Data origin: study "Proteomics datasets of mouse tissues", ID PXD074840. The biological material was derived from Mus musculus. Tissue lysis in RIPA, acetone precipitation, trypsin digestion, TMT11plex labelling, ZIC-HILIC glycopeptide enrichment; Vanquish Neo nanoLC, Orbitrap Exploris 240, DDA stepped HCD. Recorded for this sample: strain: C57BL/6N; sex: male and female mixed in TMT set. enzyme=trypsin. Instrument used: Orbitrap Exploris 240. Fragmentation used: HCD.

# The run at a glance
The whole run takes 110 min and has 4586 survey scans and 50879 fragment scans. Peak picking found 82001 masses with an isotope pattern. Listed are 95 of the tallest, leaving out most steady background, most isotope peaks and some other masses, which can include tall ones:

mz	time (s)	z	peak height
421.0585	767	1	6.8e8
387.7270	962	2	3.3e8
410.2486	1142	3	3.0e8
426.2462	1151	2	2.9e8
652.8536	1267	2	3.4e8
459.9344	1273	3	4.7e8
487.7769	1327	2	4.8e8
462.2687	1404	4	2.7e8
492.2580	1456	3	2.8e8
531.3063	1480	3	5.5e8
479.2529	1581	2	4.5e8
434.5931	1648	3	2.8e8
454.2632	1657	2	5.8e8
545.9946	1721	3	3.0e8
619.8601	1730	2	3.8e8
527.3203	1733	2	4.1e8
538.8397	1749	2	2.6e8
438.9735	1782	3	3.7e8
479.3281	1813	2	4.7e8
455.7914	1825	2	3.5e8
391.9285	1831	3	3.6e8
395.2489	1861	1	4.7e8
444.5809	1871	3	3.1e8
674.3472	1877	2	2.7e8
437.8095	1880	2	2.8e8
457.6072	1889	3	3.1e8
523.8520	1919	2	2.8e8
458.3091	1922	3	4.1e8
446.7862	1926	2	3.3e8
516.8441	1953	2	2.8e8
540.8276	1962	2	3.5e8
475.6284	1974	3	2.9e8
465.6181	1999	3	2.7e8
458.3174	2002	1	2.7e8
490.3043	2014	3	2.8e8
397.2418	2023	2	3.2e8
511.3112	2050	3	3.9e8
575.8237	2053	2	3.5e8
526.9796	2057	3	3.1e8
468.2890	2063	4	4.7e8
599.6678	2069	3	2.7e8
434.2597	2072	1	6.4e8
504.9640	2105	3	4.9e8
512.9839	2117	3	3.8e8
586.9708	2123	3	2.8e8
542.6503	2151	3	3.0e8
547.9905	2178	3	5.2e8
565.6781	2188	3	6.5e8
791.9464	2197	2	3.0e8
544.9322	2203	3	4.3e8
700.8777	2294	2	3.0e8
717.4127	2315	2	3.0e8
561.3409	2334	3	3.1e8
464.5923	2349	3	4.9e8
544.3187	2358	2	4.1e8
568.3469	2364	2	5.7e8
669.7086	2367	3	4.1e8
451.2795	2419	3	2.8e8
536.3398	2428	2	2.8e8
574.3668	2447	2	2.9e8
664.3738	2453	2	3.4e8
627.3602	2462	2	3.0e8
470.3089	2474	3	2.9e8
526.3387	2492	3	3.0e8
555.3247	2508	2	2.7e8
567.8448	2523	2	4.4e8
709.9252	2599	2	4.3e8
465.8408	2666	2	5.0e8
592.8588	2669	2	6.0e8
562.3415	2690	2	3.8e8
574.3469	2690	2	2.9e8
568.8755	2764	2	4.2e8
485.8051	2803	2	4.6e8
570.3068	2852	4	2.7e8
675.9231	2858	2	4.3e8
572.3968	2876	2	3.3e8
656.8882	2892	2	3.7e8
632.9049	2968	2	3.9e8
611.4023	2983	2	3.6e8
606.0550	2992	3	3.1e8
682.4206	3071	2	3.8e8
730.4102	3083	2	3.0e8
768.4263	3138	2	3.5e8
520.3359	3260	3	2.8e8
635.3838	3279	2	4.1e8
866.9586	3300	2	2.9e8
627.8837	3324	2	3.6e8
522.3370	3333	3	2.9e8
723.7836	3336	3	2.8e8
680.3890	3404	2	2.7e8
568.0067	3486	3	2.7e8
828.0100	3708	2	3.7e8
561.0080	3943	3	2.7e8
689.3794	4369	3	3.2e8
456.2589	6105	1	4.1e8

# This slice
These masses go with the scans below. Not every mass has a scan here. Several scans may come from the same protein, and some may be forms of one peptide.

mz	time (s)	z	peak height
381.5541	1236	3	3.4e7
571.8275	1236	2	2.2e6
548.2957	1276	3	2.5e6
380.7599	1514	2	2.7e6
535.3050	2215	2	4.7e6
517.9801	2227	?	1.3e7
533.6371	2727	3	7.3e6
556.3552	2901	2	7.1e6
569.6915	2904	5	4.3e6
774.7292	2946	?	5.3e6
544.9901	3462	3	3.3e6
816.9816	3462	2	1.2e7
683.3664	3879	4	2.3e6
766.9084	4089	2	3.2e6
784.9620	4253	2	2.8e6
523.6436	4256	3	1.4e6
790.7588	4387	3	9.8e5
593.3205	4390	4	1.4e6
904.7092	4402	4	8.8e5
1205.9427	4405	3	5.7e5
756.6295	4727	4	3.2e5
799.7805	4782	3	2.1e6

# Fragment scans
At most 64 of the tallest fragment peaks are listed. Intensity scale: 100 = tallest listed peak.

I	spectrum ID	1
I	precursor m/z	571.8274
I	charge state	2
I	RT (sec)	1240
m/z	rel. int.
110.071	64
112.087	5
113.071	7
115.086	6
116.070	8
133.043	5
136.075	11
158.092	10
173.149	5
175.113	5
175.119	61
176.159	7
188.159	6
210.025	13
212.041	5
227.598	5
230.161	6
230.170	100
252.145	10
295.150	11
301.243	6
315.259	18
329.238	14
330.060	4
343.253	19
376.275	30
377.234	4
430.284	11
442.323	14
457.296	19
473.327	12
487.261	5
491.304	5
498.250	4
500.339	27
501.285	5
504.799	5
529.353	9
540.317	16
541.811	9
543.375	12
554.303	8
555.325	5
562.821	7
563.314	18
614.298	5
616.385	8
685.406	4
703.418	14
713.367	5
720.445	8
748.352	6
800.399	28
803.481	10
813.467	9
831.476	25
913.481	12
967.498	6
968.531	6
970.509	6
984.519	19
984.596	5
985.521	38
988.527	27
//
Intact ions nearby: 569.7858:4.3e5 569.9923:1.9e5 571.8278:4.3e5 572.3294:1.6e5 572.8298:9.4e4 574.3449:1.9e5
Assignments: 175.119 -> y(1); 614.298 -> y(5); 713.367 -> y(6); 800.399 -> y(7); 343.253 -> b(1); 430.284 -> b(2); 529.353 -> b(3); 616.385 -> b(4); 703.418 -> b(5); 831.476 -> b(6); 968.531 -> b(7); 158.092 -> y(1)-NH3; 295.150 -> y(2)-NH3; 685.406 -> b(5)-H2O; 813.467 -> b(6)-H2O; 315.259 -> a(1); 803.481 -> a(6); 562.821 -> prec-H2O(2+); 563.314 -> prec-NH3(2+); 110.071 -> imm. H; 112.087 -> imm. R-NH3; 230.170 -> cleaved tag
Sequence: (+229.16)-LSVSSQHR - confident, 99%
From: N-acetyltransferase family 8 member 2 (Nat8f2, Q8CHQ9) (or a close relative)

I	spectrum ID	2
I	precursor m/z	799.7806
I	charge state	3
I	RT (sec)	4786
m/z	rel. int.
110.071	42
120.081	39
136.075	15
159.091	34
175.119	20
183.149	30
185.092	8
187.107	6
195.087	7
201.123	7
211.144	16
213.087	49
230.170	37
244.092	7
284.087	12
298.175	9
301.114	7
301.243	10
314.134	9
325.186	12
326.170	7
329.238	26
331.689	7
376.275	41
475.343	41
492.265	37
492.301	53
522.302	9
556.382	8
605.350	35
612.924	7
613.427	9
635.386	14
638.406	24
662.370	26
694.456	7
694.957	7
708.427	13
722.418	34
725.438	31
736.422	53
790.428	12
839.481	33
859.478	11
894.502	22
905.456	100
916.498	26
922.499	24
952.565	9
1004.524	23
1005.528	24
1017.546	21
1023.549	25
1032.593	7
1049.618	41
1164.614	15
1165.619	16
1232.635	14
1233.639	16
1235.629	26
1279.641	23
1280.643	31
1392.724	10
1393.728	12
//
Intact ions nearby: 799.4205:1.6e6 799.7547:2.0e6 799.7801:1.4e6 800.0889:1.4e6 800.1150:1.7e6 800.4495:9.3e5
Assignments: 376.275 -> y(1); 475.343 -> y(2); 638.406 -> y(3); 725.438 -> y(4); 839.481 -> y(5); 952.565 -> y(6); 1049.618 -> y(7); 329.238 -> b(1); 492.301 -> b(2); 736.422 -> b(4); 922.499 -> b(5); 1023.549 -> b(6); 1235.629 -> b(8); 1032.593 -> y(7)-NH3; 301.243 -> a(1); 708.427 -> a(4); 894.502 -> a(5); 314.134 -> TPD internal; 325.186 -> PLN internal; 326.170 -> PDI internal; 120.081 -> imm. F; 136.075 -> imm. Y; 159.091 -> imm. W; 230.170 -> cleaved tag
Sequence: (+229.16)-VYPFWTPDIPLNSYVK(+229.16) - confident, 99%
From: Tetratricopeptide repeat protein 38 (Ttc38, A3KMP2)
Likely also present: (+229.16)-FDLGQDVIDFTGHSLALYR (3+), giving 175.119 -> y(1); 492.265 -> b(2); 522.302 -> y(4); 605.350 -> b(3); 635.386 -> y(5); 662.370 -> b(4); 722.418 -> y(6); 790.428 -> b(5); 859.478 -> y(7); 905.456 -> b(6); 916.498 -> y(8); 1004.524 -> b(7); 1017.546 -> y(9); 1164.614 -> y(10); 1232.635 -> b(9); 1279.641 -> y(11); 1392.724 -> y(12)

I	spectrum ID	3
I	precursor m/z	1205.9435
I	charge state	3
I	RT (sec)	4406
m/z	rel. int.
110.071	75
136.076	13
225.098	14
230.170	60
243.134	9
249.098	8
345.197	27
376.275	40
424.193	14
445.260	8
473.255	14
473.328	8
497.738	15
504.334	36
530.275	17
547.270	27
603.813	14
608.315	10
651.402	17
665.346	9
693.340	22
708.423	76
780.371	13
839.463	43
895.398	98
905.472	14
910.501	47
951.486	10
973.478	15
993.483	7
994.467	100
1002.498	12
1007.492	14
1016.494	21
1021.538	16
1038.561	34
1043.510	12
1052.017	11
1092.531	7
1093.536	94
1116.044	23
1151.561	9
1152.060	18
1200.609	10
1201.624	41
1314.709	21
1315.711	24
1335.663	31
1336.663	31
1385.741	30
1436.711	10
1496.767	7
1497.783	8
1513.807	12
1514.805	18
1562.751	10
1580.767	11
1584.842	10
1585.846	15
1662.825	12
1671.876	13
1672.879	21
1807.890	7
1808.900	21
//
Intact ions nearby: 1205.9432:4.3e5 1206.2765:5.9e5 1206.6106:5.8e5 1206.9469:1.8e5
Assignments: 376.275 -> y(1); 504.334 -> y(2); 651.402 -> y(3); 708.423 -> y(4); 839.463 -> y(5); 910.501 -> y(6); 1038.561 -> y(7); 1201.624 -> y(8); 1314.709 -> y(9); 1385.741 -> y(10); 1513.807 -> y(11); 1584.842 -> y(12); 1671.876 -> y(13); 345.197 -> b(1); 473.255 -> b(2); 530.275 -> b(3); 693.340 -> b(4); 780.371 -> b(5); 895.398 -> b(6); 994.467 -> b(7); 1093.536 -> b(8); 1335.663 -> b(10); 1436.711 -> b(11); 1580.767 -> b(13); 1807.890 -> b(15); 1016.494 -> b(17)(2+); 1052.017 -> b(18)(2+); 1116.044 -> b(19)(2+); 1151.561 -> b(20)(2+); 1021.538 -> y(7)-NH3; 1496.767 -> y(11)-NH3; 1562.751 -> b(13)-H2O; 1007.492 -> b(17)-H2O(2+); 445.260 -> a(2); 665.346 -> a(4); 225.098 -> HS internal; 243.134 -> LE internal; 424.193 -> QHSA internal; 110.071 -> imm. H; 136.076 -> imm. Y; 230.170 -> cleaved tag; 1152.060 -> b(20)(2+)+i; 1315.711 -> y(9)+i; 1336.663 -> b(10)+i; 1514.805 -> y(11)+i; 1585.846 -> y(12)+i; 1672.879 -> y(13)+i
Sequence: (+229.16)-DQGYSDVVLETGSVQHSAQALYQAMGFQK(+229.16) - confident, 99%
From: N-acetyltransferase family 8 member 2 (Nat8f2, Q8CHQ9)

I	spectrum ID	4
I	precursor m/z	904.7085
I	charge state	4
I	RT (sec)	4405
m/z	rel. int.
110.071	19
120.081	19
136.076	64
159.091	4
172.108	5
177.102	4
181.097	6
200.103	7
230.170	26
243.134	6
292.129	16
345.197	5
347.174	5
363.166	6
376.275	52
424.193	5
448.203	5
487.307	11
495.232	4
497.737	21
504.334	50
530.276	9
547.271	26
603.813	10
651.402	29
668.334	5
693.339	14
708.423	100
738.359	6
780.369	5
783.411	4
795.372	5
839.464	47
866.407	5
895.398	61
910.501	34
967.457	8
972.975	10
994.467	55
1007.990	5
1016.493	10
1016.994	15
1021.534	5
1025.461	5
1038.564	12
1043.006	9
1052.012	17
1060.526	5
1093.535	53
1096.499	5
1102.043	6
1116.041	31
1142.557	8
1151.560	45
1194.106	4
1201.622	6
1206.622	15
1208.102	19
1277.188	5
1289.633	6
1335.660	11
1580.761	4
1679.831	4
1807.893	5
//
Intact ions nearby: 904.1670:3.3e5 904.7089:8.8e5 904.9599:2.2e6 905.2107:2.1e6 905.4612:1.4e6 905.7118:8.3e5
The same neutral mass as scan 3, in a different charge state and at about the same time. The peaks in common include scan 3's y(1), y(2), y(3), y(4), y(5), y(6), y(7) and y(8).
Assignments: 376.275 -> y(1); 504.334 -> y(2); 651.402 -> y(3); 708.423 -> y(4); 839.464 -> y(5); 910.501 -> y(6); 1038.564 -> y(7); 1201.622 -> y(8); 345.197 -> b(1); 530.276 -> b(3); 693.339 -> b(4); 780.369 -> b(5); 895.398 -> b(6); 994.467 -> b(7); 1093.535 -> b(8); 1206.622 -> b(9); 1335.660 -> b(10); 1580.761 -> b(13); 1679.831 -> b(14); 1807.893 -> b(15); 972.975 -> b(16)(2+); 1016.493 -> b(17)(2+); 1052.012 -> b(18)(2+); 1116.041 -> b(19)(2+); 1151.560 -> b(20)(2+); 1208.102 -> b(21)(2+); 1289.633 -> b(22)(2+); 487.307 -> y(2)-NH3; 1021.534 -> y(7)-NH3; 1043.006 -> b(18)-H2O(2+); 1142.557 -> b(20)-H2O(2+); 172.108 -> AQ-CO internal; 200.103 -> AQ internal; 243.134 -> LE internal; 292.129 -> YQ internal; 363.166 -> YQA internal; 424.193 -> QHSA internal; 110.071 -> imm. H; 120.081 -> imm. F; 136.076 -> imm. Y; 230.170 -> cleaved tag; 1016.994 -> b(17)(2+)+i
Sequence: (+229.16)-DQGYSDVVLETGSVQHSAQALYQAMGFQK(+229.16) - confident, 99%
From: N-acetyltransferase family 8 member 2 (Nat8f2, Q8CHQ9)

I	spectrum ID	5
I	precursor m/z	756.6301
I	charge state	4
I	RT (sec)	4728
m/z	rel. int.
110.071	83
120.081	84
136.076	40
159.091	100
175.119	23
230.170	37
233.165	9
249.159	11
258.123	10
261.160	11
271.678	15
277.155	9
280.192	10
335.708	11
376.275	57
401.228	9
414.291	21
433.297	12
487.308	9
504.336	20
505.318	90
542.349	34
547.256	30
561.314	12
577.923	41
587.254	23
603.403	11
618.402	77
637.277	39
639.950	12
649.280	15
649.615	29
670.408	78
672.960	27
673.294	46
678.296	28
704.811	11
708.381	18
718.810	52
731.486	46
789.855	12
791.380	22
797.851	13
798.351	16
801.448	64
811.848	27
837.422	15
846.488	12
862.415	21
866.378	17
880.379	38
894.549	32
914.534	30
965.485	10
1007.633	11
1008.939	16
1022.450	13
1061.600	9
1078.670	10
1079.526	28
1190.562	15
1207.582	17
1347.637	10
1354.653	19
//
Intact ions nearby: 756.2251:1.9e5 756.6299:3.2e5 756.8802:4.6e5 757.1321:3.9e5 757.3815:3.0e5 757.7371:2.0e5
Assignments: 376.275 -> y(1); 505.318 -> y(2); 618.402 -> y(3); 731.486 -> y(4); 894.549 -> y(5); 1007.633 -> y(6); 1078.670 -> y(7); 547.256 -> b(3); 678.296 -> b(4); 791.380 -> b(5); 862.415 -> b(6); 1022.450 -> b(7); 637.277 -> b(9)(2+); 718.810 -> b(10)(2+); 811.848 -> b(11)(2+); 880.379 -> b(12)(2+); 587.254 -> b(12)(3+); 649.280 -> b(13)(3+); 1008.939 -> b(14)(2+); 672.960 -> b(14)(3+); 487.308 -> y(2)-H2O; 249.159 -> LY-CO internal; 258.123 -> WA internal; 277.155 -> LY internal; 110.071 -> imm. H; 136.076 -> imm. Y; 159.091 -> imm. W; 230.170 -> cleaved tag; 649.615 -> b(13)(3+)+i; 673.294 -> b(14)(3+)+i
Sequence: (+229.16)-DSDMLAC(+57.02)HNYWHWALYLIEK(+229.16) - confident, 99%
From: Tetratricopeptide repeat protein 38 (Ttc38, A3KMP2)
Likely also present: (+229.16)-AIQQMLFQNQEFSWLR (3+), giving 175.119 -> y(1); 414.291 -> b(2); 542.349 -> b(3); 561.314 -> y(4); 670.408 -> b(4); 708.381 -> y(5); 801.448 -> b(5); 837.422 -> y(6); 914.534 -> b(6); 965.485 -> y(7); 1061.600 -> b(7); 1079.526 -> y(8); 1207.582 -> y(9); 1354.653 -> y(10)

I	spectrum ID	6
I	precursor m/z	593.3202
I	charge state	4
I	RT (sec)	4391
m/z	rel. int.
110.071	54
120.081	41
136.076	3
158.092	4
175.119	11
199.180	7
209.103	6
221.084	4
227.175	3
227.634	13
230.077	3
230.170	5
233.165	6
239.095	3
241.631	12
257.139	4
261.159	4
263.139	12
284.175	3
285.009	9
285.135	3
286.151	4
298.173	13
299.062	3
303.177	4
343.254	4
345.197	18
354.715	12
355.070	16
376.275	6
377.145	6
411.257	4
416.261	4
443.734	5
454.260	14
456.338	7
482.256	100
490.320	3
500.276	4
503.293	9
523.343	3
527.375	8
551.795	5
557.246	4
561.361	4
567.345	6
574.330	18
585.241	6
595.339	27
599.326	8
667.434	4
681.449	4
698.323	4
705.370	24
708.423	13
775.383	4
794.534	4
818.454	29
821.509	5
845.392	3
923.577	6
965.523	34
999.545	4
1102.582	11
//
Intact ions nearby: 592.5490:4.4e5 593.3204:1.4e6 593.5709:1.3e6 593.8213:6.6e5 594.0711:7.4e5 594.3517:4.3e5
Assignments: 175.119 -> y(1); 303.177 -> y(3); 416.261 -> y(4); 503.293 -> y(5); 574.330 -> y(6); 705.370 -> y(7); 818.454 -> y(8); 965.523 -> y(9); 1102.582 -> y(10); 551.795 -> y(10)(2+); 775.383 -> y(14)(2+); 345.197 -> b(1); 482.256 -> b(2); 241.631 -> b(2)(2+); 595.339 -> b(3); 298.173 -> b(3)(2+); 708.423 -> b(4); 354.715 -> b(4)(2+); 821.509 -> b(5); 411.257 -> b(5)(2+); 599.326 -> b(8)(2+); 158.092 -> y(1)-NH3; 286.151 -> y(3)-NH3; 454.260 -> a(2); 567.345 -> a(3); 199.180 -> IL-CO internal; 209.103 -> AH internal; 227.175 -> IL internal; 230.077 -> ND internal; 233.165 -> LF-CO internal; 257.139 -> HF-CO internal; 261.159 -> LF internal; 285.135 -> HF internal; 377.145 -> FND internal; 110.071 -> imm. H; 120.081 -> imm. F; 230.170 -> cleaved tag
Sequence: (+229.16)-DHILLFNDAHFLMASLGAR - confident, 99%
From: Tetratricopeptide repeat protein 38 (Ttc38, A3KMP2)

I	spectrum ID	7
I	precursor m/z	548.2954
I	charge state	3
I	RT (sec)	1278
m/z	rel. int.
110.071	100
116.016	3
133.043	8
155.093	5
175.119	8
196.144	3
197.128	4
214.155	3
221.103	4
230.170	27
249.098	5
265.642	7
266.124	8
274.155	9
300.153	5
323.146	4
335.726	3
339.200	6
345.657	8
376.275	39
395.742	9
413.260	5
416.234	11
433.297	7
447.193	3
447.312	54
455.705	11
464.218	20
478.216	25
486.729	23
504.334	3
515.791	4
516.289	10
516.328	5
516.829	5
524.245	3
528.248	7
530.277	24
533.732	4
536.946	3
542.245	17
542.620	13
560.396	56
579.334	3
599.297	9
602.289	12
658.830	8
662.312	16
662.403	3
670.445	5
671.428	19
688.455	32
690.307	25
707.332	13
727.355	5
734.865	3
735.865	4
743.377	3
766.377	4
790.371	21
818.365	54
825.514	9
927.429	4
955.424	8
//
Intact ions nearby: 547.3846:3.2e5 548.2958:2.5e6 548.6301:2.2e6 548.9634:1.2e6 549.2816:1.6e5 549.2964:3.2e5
Assignments: 376.275 -> y(1); 447.312 -> y(2); 560.396 -> y(3); 688.455 -> y(4); 825.514 -> y(5); 413.260 -> y(5)(2+); 416.234 -> b(2); 530.277 -> b(3); 690.307 -> b(4); 818.365 -> b(5); 955.424 -> b(6); 478.216 -> b(6)(2+); 542.245 -> b(7)(2+); 670.445 -> y(4)-H2O; 671.428 -> y(4)-NH3; 533.732 -> b(7)-NH3(2+); 662.312 -> a(4); 790.371 -> a(5); 927.429 -> a(6); 542.620 -> prec-NH3(3+); 266.124 -> QH internal; 110.071 -> imm. H; 133.043 -> imm. C(cam); 230.170 -> cleaved tag
Sequence: (+229.16)-GENC(+57.02)QHQLAK(+229.16) - confident, 99%
From: Tetratricopeptide repeat protein 38 (Ttc38, A3KMP2)

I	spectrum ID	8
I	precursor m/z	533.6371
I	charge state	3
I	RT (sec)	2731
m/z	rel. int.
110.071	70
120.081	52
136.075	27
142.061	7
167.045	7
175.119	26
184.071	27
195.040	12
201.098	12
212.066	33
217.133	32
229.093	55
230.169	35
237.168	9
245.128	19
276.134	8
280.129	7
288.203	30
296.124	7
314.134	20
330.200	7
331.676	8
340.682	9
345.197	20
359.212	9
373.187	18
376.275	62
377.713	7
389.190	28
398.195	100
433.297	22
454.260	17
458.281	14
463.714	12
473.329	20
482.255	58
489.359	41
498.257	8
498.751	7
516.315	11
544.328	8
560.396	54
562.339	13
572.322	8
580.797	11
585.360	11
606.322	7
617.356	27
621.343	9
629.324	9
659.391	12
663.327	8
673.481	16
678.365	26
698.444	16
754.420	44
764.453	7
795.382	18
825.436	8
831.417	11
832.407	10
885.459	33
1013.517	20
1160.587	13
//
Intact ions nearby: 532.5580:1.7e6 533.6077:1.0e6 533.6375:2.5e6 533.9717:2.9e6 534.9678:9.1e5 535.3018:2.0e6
Assignments: 376.275 -> y(1); 489.359 -> y(2); 560.396 -> y(3); 673.481 -> y(4); 345.197 -> b(1); 482.255 -> b(2); 340.682 -> b(4)(2+); 795.382 -> b(5); 398.195 -> b(5)(2+); 463.714 -> b(6)(2+); 331.676 -> b(4)-H2O(2+); 389.190 -> b(5)-H2O(2+); 454.260 -> a(2); 296.124 -> PTD-H2O internal; 314.134 -> PTD internal; 110.071 -> imm. H; 230.169 -> cleaved tag
Sequence: (+229.16)-DHPTDMLALK(+229.16) - confident, 99%
From: Tetratricopeptide repeat protein 38 (Ttc38, A3KMP2)

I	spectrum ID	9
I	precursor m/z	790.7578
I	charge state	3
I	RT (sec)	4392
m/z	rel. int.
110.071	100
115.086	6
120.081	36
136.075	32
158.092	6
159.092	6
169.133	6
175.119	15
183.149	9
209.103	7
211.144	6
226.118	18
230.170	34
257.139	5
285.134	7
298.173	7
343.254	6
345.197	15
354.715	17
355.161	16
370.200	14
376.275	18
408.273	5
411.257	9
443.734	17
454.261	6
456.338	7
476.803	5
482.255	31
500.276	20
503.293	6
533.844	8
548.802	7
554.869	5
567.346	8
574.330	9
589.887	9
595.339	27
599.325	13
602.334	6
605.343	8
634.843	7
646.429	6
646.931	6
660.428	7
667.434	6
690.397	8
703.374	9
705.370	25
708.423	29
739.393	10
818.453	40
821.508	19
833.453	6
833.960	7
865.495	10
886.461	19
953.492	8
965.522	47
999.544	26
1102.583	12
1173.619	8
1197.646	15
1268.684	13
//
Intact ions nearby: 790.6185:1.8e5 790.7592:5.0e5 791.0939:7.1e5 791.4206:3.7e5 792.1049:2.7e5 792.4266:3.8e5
The same neutral mass as scan 6, in a different charge state and at about the same time. Shared peaks include scan 6's b(8)(2+), y(1), y(5), y(6), y(7), y(8), y(9) and y(10).
Assignments: 175.119 -> y(1); 503.293 -> y(5); 574.330 -> y(6); 705.370 -> y(7); 818.453 -> y(8); 965.522 -> y(9); 1102.583 -> y(10); 1173.619 -> y(11); 345.197 -> b(1); 482.255 -> b(2); 595.339 -> b(3); 298.173 -> b(3)(2+); 708.423 -> b(4); 354.715 -> b(4)(2+); 821.508 -> b(5); 411.257 -> b(5)(2+); 1197.646 -> b(8); 599.325 -> b(8)(2+); 1268.684 -> b(9); 634.843 -> b(9)(2+); 703.374 -> b(10)(2+); 833.453 -> b(12)(2+); 158.092 -> y(1)-NH3; 454.261 -> a(2); 567.346 -> a(3); 209.103 -> AH internal; 257.139 -> HF-CO internal; 285.134 -> HF internal; 110.071 -> imm. H; 120.081 -> imm. F; 230.170 -> cleaved tag; 833.960 -> b(12)(2+)+i
Sequence: (+229.16)-DHILLFNDAHFLMASLGAR - confident, 99%
From: Tetratricopeptide repeat protein 38 (Ttc38, A3KMP2)

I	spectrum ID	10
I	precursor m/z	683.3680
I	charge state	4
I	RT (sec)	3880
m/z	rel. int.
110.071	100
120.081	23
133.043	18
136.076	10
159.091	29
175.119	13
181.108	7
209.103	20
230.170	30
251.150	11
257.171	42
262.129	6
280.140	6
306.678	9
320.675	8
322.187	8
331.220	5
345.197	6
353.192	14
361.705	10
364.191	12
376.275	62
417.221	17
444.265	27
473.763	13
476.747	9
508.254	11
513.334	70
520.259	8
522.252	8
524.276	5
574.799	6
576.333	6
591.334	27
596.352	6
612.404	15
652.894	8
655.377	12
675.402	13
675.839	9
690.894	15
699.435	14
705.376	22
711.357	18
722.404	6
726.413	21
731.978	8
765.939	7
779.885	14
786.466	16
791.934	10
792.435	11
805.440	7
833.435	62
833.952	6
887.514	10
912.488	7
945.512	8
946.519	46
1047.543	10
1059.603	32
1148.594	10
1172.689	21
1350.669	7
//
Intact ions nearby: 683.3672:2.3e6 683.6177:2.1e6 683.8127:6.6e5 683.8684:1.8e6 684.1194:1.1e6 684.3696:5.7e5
Assignments: 376.275 -> y(1); 513.334 -> y(2); 257.171 -> y(2)(2+); 612.404 -> y(3); 699.435 -> y(4); 786.466 -> y(5); 887.514 -> y(6); 1047.543 -> y(7); 524.276 -> y(7)(2+); 1148.594 -> y(8); 574.799 -> y(8)(2+); 1350.669 -> y(10); 675.839 -> y(10)(2+); 711.357 -> y(11)(2+); 779.885 -> y(12)(2+); 520.259 -> y(12)(3+); 345.197 -> b(1); 444.265 -> b(2); 591.334 -> b(3); 705.376 -> b(4); 833.435 -> b(5); 946.519 -> b(6); 1059.603 -> b(7); 1172.689 -> b(8); 655.377 -> b(9)(2+); 690.894 -> b(10)(2+); 726.413 -> b(11)(2+); 791.934 -> b(12)(2+); 833.952 -> b(13)-NH3(2+); 805.440 -> a(5); 181.108 -> HA-CO internal; 209.103 -> HA internal; 251.150 -> IH internal; 280.140 -> HAA internal; 322.187 -> IHA internal; 110.071 -> imm. H; 120.081 -> imm. F; 133.043 -> imm. C(cam); 230.170 -> cleaved tag; 792.435 -> b(12)(2+)+i
Sequence: (+229.16)-DVFNQLLIHAAMTC(+57.02)TSSVHK(+229.16) - confident, 99%
From: Tetratricopeptide repeat protein 38 (Ttc38, A3KMP2)

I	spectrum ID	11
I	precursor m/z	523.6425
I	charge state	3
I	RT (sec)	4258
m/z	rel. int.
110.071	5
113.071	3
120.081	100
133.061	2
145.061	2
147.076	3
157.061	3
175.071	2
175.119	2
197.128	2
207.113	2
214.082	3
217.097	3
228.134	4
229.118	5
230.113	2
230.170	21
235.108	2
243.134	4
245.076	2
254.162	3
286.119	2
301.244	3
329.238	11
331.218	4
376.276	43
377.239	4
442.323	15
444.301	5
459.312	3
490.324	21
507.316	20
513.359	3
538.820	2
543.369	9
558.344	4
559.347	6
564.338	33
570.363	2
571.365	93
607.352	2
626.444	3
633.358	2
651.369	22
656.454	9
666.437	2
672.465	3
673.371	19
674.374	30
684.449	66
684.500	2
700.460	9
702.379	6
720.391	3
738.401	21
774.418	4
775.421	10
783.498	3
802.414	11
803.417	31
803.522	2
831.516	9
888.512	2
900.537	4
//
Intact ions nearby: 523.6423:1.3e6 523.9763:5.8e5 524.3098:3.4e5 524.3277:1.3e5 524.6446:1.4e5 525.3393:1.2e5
Assignments: 376.276 -> y(1); 507.316 -> y(2); 254.162 -> y(2)(2+); 564.338 -> y(3); 651.369 -> y(4); 738.401 -> y(5); 329.238 -> b(1); 442.323 -> b(2); 571.365 -> b(3); 684.449 -> b(4); 831.516 -> b(5); 633.358 -> y(4)-H2O; 720.391 -> y(5)-H2O; 666.437 -> b(4)-H2O; 900.537 -> b(6)-H2O; 301.244 -> a(1); 543.369 -> a(3); 656.454 -> a(4); 803.522 -> a(5); 145.061 -> SG internal; 147.076 -> SS-CO internal; 157.061 -> SS-H2O internal; 175.071 -> SS internal; 207.113 -> FS-CO internal; 217.097 -> FS-H2O internal; 235.108 -> FS internal; 243.134 -> LE internal; 120.081 -> imm. F; 230.170 -> cleaved tag
Sequence: (+229.16)-VLELFSSGMK(+229.16) - confident, 99%
From: N-acetyltransferase family 8 member 2 (Nat8f2, Q8CHQ9)

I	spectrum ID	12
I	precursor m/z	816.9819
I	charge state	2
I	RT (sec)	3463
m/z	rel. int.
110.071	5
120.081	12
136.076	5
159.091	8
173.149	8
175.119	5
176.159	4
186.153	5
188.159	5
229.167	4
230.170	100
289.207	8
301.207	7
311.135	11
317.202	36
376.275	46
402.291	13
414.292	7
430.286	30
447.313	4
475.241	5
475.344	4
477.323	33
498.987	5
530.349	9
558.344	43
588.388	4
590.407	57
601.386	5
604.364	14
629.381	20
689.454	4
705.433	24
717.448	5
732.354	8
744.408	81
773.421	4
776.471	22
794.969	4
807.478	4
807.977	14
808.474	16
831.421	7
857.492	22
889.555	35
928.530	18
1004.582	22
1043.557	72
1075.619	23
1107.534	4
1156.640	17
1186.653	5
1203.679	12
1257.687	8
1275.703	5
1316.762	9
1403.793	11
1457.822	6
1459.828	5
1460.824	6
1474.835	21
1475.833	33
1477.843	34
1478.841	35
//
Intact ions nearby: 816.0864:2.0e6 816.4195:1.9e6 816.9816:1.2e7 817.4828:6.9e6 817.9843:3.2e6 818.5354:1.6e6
Assignments: 376.275 -> y(1); 477.323 -> y(2); 590.407 -> y(3); 705.433 -> y(4); 776.471 -> y(5); 889.555 -> y(6); 1004.582 -> y(7); 1075.619 -> y(8); 1203.679 -> y(9); 1316.762 -> y(10); 317.202 -> b(1); 430.286 -> b(2); 558.344 -> b(3); 629.381 -> b(4); 744.408 -> b(5); 857.492 -> b(6); 928.530 -> b(7); 1043.557 -> b(8); 1156.640 -> b(9); 1257.687 -> b(10); 1186.653 -> y(9)-NH3; 289.207 -> a(1); 402.291 -> a(2); 530.349 -> a(3); 601.386 -> a(4); 807.977 -> prec-H2O(2+); 808.474 -> prec-NH3(2+); 230.170 -> cleaved tag
Sequence: (+229.16)-SLQADLADITK(+229.16) - confident, 99%
From: N-acetyltransferase family 8 member 2 (Nat8f2, Q8CHQ9)

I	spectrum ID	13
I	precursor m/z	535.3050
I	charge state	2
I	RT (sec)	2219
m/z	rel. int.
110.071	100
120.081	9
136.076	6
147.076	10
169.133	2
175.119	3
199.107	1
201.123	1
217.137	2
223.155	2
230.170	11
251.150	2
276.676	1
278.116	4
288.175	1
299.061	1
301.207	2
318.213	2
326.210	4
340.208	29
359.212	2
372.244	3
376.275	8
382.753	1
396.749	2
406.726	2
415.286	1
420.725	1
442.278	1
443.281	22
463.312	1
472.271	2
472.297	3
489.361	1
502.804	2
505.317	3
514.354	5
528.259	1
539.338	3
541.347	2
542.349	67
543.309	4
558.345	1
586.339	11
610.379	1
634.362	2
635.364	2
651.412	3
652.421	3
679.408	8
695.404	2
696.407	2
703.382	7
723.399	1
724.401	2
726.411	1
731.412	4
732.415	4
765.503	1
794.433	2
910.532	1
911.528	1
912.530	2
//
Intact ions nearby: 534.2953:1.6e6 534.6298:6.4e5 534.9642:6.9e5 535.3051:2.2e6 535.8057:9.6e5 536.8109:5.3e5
Assignments: 147.076 -> y(1); 278.116 -> y(2); 528.259 -> y(4); 301.207 -> b(1); 372.244 -> b(2); 443.281 -> b(3); 542.349 -> b(4); 679.408 -> b(5); 340.208 -> b(5)(2+); 396.749 -> b(6)(2+); 415.286 -> a(3); 514.354 -> a(4); 651.412 -> a(5); 223.155 -> HL-CO internal; 251.150 -> HL internal; 110.071 -> imm. H; 230.170 -> cleaved tag
Sequence: (+229.16)-AAAVHLMQ - confident, 98%
From: Tetratricopeptide repeat protein 38 (Ttc38, A3KMP2)

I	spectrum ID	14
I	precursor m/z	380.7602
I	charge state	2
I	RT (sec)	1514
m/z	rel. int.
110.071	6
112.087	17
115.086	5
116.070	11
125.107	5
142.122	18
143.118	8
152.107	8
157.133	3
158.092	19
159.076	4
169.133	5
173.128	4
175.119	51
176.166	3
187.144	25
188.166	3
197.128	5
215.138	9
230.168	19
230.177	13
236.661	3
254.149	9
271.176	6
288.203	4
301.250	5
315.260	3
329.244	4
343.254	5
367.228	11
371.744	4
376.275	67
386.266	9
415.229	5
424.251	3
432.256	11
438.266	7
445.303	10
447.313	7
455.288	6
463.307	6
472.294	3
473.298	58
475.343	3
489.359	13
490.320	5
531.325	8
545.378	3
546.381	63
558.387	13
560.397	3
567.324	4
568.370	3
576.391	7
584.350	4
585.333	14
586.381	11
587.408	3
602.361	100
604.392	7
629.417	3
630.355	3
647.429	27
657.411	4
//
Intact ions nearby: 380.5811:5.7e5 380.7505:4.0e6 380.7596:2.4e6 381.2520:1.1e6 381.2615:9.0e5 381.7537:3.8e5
Assignments: no ion series assigned
Sequence: no reliable match

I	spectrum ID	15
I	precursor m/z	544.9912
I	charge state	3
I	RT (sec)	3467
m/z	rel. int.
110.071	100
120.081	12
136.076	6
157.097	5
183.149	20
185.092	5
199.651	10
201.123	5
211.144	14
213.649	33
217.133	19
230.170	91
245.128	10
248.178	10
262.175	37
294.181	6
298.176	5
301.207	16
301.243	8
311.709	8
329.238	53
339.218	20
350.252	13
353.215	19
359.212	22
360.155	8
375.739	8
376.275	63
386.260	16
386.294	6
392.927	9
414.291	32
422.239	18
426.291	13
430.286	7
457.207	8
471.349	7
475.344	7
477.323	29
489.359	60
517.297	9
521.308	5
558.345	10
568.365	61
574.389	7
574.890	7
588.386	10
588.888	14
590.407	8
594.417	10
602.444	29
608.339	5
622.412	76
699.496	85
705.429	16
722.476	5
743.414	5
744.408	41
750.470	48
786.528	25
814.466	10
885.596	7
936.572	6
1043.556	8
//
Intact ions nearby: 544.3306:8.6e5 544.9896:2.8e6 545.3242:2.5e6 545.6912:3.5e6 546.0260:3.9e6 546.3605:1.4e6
The same neutral mass as scan 12, at another charge and at about the same time. The peaks in common include that scan's b(2), b(3), b(5), b(8), y(1), y(2), y(3) and y(4).
Assignments: 376.275 -> y(1); 477.323 -> y(2); 590.407 -> y(3); 705.429 -> y(4); 359.212 -> y(8)(3+); 430.286 -> b(2); 558.345 -> b(3); 744.408 -> b(5); 1043.556 -> b(8); 230.170 -> cleaved tag
Sequence: (+229.16)-SLQADLADITK(+229.16) - probable, 90%
From: N-acetyltransferase family 8 member 2 (Nat8f2, Q8CHQ9)
Likely also present: (+229.16)-VPPVQVSPLIK(+229.16) (3+), giving 426.291 -> b(2); 489.359 -> y(2); 602.444 -> y(3); 622.412 -> b(4); 699.496 -> y(4); 750.470 -> b(5); 786.528 -> y(5); 885.596 -> y(6); 936.572 -> b(7)

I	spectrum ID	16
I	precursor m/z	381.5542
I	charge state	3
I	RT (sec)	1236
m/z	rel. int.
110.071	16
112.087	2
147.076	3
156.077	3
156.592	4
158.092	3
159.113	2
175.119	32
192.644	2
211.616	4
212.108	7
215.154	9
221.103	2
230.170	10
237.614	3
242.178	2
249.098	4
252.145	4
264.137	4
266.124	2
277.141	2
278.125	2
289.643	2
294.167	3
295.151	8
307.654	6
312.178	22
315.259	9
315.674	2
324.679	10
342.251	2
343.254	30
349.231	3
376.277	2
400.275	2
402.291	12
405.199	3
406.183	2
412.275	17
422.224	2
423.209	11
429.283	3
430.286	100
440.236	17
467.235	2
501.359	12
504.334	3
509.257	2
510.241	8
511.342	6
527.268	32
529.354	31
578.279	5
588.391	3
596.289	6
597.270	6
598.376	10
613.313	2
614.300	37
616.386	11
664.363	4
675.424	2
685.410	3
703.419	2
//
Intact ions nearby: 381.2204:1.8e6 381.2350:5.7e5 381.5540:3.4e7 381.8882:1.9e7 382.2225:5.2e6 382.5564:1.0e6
Same neutral mass as scan 1, in a different charge state and at about the same time. Shared peaks include that scan's b(1), b(2), b(3), b(4), b(5), y(1) and y(5).
Assignments: 175.119 -> y(1); 312.178 -> y(2); 156.592 -> y(2)(2+); 440.236 -> y(3); 527.268 -> y(4); 264.137 -> y(4)(2+); 614.300 -> y(5); 307.654 -> y(5)(2+); 343.254 -> b(1); 430.286 -> b(2); 529.354 -> b(3); 616.386 -> b(4); 703.419 -> b(5); 158.092 -> y(1)-NH3; 294.167 -> y(2)-H2O; 295.151 -> y(2)-NH3; 422.224 -> y(3)-H2O; 423.209 -> y(3)-NH3; 212.108 -> y(3)-NH3(2+); 509.257 -> y(4)-H2O; 510.241 -> y(4)-NH3; 596.289 -> y(5)-H2O; 597.270 -> y(5)-NH3; 412.275 -> b(2)-H2O; 511.342 -> b(3)-H2O; 598.376 -> b(4)-H2O; 685.410 -> b(5)-H2O; 315.259 -> a(1); 402.291 -> a(2); 501.359 -> a(3); 588.391 -> a(4); 675.424 -> a(5); 266.124 -> QH internal; 110.071 -> imm. H; 112.087 -> imm. R-NH3; 230.170 -> cleaved tag
Sequence: (+229.16)-LSVSSQHR - confident, 99%
From: N-acetyltransferase family 8 member 2 (Nat8f2, Q8CHQ9) (or a close relative)

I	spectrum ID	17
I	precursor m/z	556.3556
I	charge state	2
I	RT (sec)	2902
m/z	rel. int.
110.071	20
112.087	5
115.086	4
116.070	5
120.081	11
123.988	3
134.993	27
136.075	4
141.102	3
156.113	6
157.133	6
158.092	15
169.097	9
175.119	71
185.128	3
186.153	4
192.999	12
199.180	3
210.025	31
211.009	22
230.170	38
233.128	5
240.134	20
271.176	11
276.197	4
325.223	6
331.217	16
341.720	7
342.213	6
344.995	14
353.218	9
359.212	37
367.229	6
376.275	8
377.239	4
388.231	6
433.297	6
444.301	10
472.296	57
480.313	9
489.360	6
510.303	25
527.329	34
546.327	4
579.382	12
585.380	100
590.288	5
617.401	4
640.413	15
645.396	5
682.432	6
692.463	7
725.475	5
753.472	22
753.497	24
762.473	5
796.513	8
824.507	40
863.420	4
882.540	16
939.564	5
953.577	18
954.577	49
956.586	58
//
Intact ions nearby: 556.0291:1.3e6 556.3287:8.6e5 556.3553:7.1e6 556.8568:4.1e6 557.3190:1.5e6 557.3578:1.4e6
Assignments: 175.119 -> y(1); 527.329 -> y(5); 640.413 -> y(6); 753.497 -> y(7); 359.212 -> b(1); 472.296 -> b(2); 585.380 -> b(3); 682.432 -> b(4); 753.472 -> b(5); 824.507 -> b(6); 158.092 -> y(1)-NH3; 271.176 -> y(2)-NH3; 342.213 -> y(3)-NH3; 510.303 -> y(5)-NH3; 331.217 -> a(1); 444.301 -> a(2); 725.475 -> a(5); 796.513 -> a(6); 141.102 -> PA-CO internal; 157.133 -> AI-CO internal; 169.097 -> PA internal; 185.128 -> AI internal; 240.134 -> PAA internal; 353.218 -> IPAA internal; 112.087 -> imm. R-NH3; 230.170 -> cleaved tag
Sequence: (+229.16)-ELIPAAIR - confident, 99%
From: N-acetyltransferase family 8 member 2 (Nat8f2, Q8CHQ9)

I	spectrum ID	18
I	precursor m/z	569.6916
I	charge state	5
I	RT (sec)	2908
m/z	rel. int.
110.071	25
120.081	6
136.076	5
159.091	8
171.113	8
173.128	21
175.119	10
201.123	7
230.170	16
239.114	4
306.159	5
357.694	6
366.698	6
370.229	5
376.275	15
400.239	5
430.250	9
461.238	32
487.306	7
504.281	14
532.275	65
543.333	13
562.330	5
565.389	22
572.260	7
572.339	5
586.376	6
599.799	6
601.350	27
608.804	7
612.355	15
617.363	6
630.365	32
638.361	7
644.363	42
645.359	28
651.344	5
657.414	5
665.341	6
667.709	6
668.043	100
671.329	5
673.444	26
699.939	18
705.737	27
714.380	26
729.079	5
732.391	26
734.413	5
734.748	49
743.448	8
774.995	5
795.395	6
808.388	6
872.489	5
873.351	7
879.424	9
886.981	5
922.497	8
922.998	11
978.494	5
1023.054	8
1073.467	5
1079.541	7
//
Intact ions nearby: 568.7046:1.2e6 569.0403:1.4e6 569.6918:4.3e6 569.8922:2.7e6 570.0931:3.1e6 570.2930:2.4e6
Assignments: 175.119 -> y(1); 306.159 -> y(2); 572.260 -> y(4); 671.329 -> y(5); 808.388 -> y(6); 879.424 -> y(7); 978.494 -> y(8); 1079.541 -> y(9); 608.804 -> y(10)(2+); 430.250 -> b(2); 543.333 -> b(3); 630.365 -> b(4); 743.448 -> b(5); 872.489 -> b(6); 599.799 -> y(10)-H2O(2+); 612.355 -> b(4)-H2O; 110.071 -> imm. H; 159.091 -> imm. W; 230.170 -> cleaved tag
Sequence: (+229.16)-EALSIEPTDAWSVHTVAHVHEMR - confident, 99%
From: Tetratricopeptide repeat protein 38 (Ttc38, A3KMP2)

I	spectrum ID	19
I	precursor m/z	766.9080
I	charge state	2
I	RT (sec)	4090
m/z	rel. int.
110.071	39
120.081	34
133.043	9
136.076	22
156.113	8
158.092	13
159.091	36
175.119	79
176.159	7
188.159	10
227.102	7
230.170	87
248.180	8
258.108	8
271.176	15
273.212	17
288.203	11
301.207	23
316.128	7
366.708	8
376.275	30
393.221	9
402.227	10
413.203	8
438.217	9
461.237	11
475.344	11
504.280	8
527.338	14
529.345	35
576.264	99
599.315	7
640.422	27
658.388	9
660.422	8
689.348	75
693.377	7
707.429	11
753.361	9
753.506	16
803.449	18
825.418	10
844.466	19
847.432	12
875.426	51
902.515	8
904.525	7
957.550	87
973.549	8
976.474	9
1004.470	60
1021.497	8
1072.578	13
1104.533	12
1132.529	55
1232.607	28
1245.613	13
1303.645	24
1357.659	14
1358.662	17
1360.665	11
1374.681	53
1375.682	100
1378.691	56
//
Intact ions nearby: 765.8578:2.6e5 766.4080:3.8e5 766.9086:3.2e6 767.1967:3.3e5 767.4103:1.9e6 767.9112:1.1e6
Assignments: 175.119 -> y(1); 288.203 -> y(2); 529.345 -> y(4); 658.388 -> y(5); 844.466 -> y(6); 957.550 -> y(7); 1072.578 -> y(8); 1232.607 -> y(9); 301.207 -> b(1); 461.237 -> b(2); 576.264 -> b(3); 689.348 -> b(4); 875.426 -> b(5); 1004.470 -> b(6); 1132.529 -> b(7); 1245.613 -> b(8); 158.092 -> y(1)-NH3; 271.176 -> y(2)-NH3; 273.212 -> a(1); 847.432 -> a(5); 976.474 -> a(6); 1104.533 -> a(7); 258.108 -> EQ internal; 316.128 -> WE internal; 133.043 -> imm. C(cam); 159.091 -> imm. W; 230.170 -> cleaved tag
Sequence: (+229.16)-AC(+57.02)DLWEQILR - confident, 99%
From: Tetratricopeptide repeat protein 38 (Ttc38, A3KMP2)
Likely also present: (+229.16)-SPLIIFSDC(+57.02)NMENAVK(+229.16) (3+), giving 376.275 -> y(1); 475.344 -> y(2); 527.338 -> b(3); 640.422 -> b(4); 660.422 -> y(4); 753.506 -> b(5)

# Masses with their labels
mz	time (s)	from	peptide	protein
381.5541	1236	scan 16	(+229.16)-LSVSSQHR	Nat8f2 (or a close relative)
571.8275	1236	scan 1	(+229.16)-LSVSSQHR	Nat8f2 (or a close relative)
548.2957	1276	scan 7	(+229.16)-GENC(+57.02)QHQLAK(+229.16)	Ttc38
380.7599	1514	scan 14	not assigned	-
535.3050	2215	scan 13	(+229.16)-AAAVHLMQ	Ttc38
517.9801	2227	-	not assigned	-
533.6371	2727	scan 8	(+229.16)-DHPTDMLALK(+229.16)	Ttc38
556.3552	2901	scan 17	(+229.16)-ELIPAAIR	Nat8f2
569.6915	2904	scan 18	(+229.16)-EALSIEPTDAWSVHTVAHVHEMR	Ttc38
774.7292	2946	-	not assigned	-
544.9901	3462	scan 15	(+229.16)-SLQADLADITK(+229.16)	Nat8f2
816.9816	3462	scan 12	(+229.16)-SLQADLADITK(+229.16)	Nat8f2
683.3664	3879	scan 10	(+229.16)-DVFNQLLIHAAMTC(+57.02)TSSVHK(+229.16)	Ttc38
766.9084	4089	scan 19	(+229.16)-AC(+57.02)DLWEQILR	Ttc38
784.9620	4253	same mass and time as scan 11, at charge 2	(+229.16)-VLELFSSGMK(+229.16)	Nat8f2
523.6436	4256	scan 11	(+229.16)-VLELFSSGMK(+229.16)	Nat8f2
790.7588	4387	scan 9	(+229.16)-DHILLFNDAHFLMASLGAR	Ttc38
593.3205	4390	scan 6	(+229.16)-DHILLFNDAHFLMASLGAR	Ttc38
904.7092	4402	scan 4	(+229.16)-DQGYSDVVLETGSVQHSAQALYQAMGFQK(+229.16)	Nat8f2
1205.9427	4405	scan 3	(+229.16)-DQGYSDVVLETGSVQHSAQALYQAMGFQK(+229.16)	Nat8f2
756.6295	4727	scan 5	(+229.16)-DSDMLAC(+57.02)HNYWHWALYLIEK(+229.16)	Ttc38
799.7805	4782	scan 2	(+229.16)-VYPFWTPDIPLNSYVK(+229.16)	Ttc38

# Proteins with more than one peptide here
- Scans 1, 3, 4, 11, 12, 15, 16 and 17: 5 peptides of N-acetyltransferase family 8 member 2 (Nat8f2, Q8CHQ9). These scans cover residues 17-34, 89-99, 141-148 and 166-194 of its 238 residues. 1 of the peptides could also come from a close relative.
- Scans 2, 5, 6, 7, 8, 9, 10, 13, 18 and 19: 9 peptides of Tetratricopeptide repeat protein 38 (Ttc38, A3KMP2). These scans cover residues 123-142, 164-179, 201-223, 242-261, 322-340, 360-369, 412-431 and 458-465 of its 465 residues.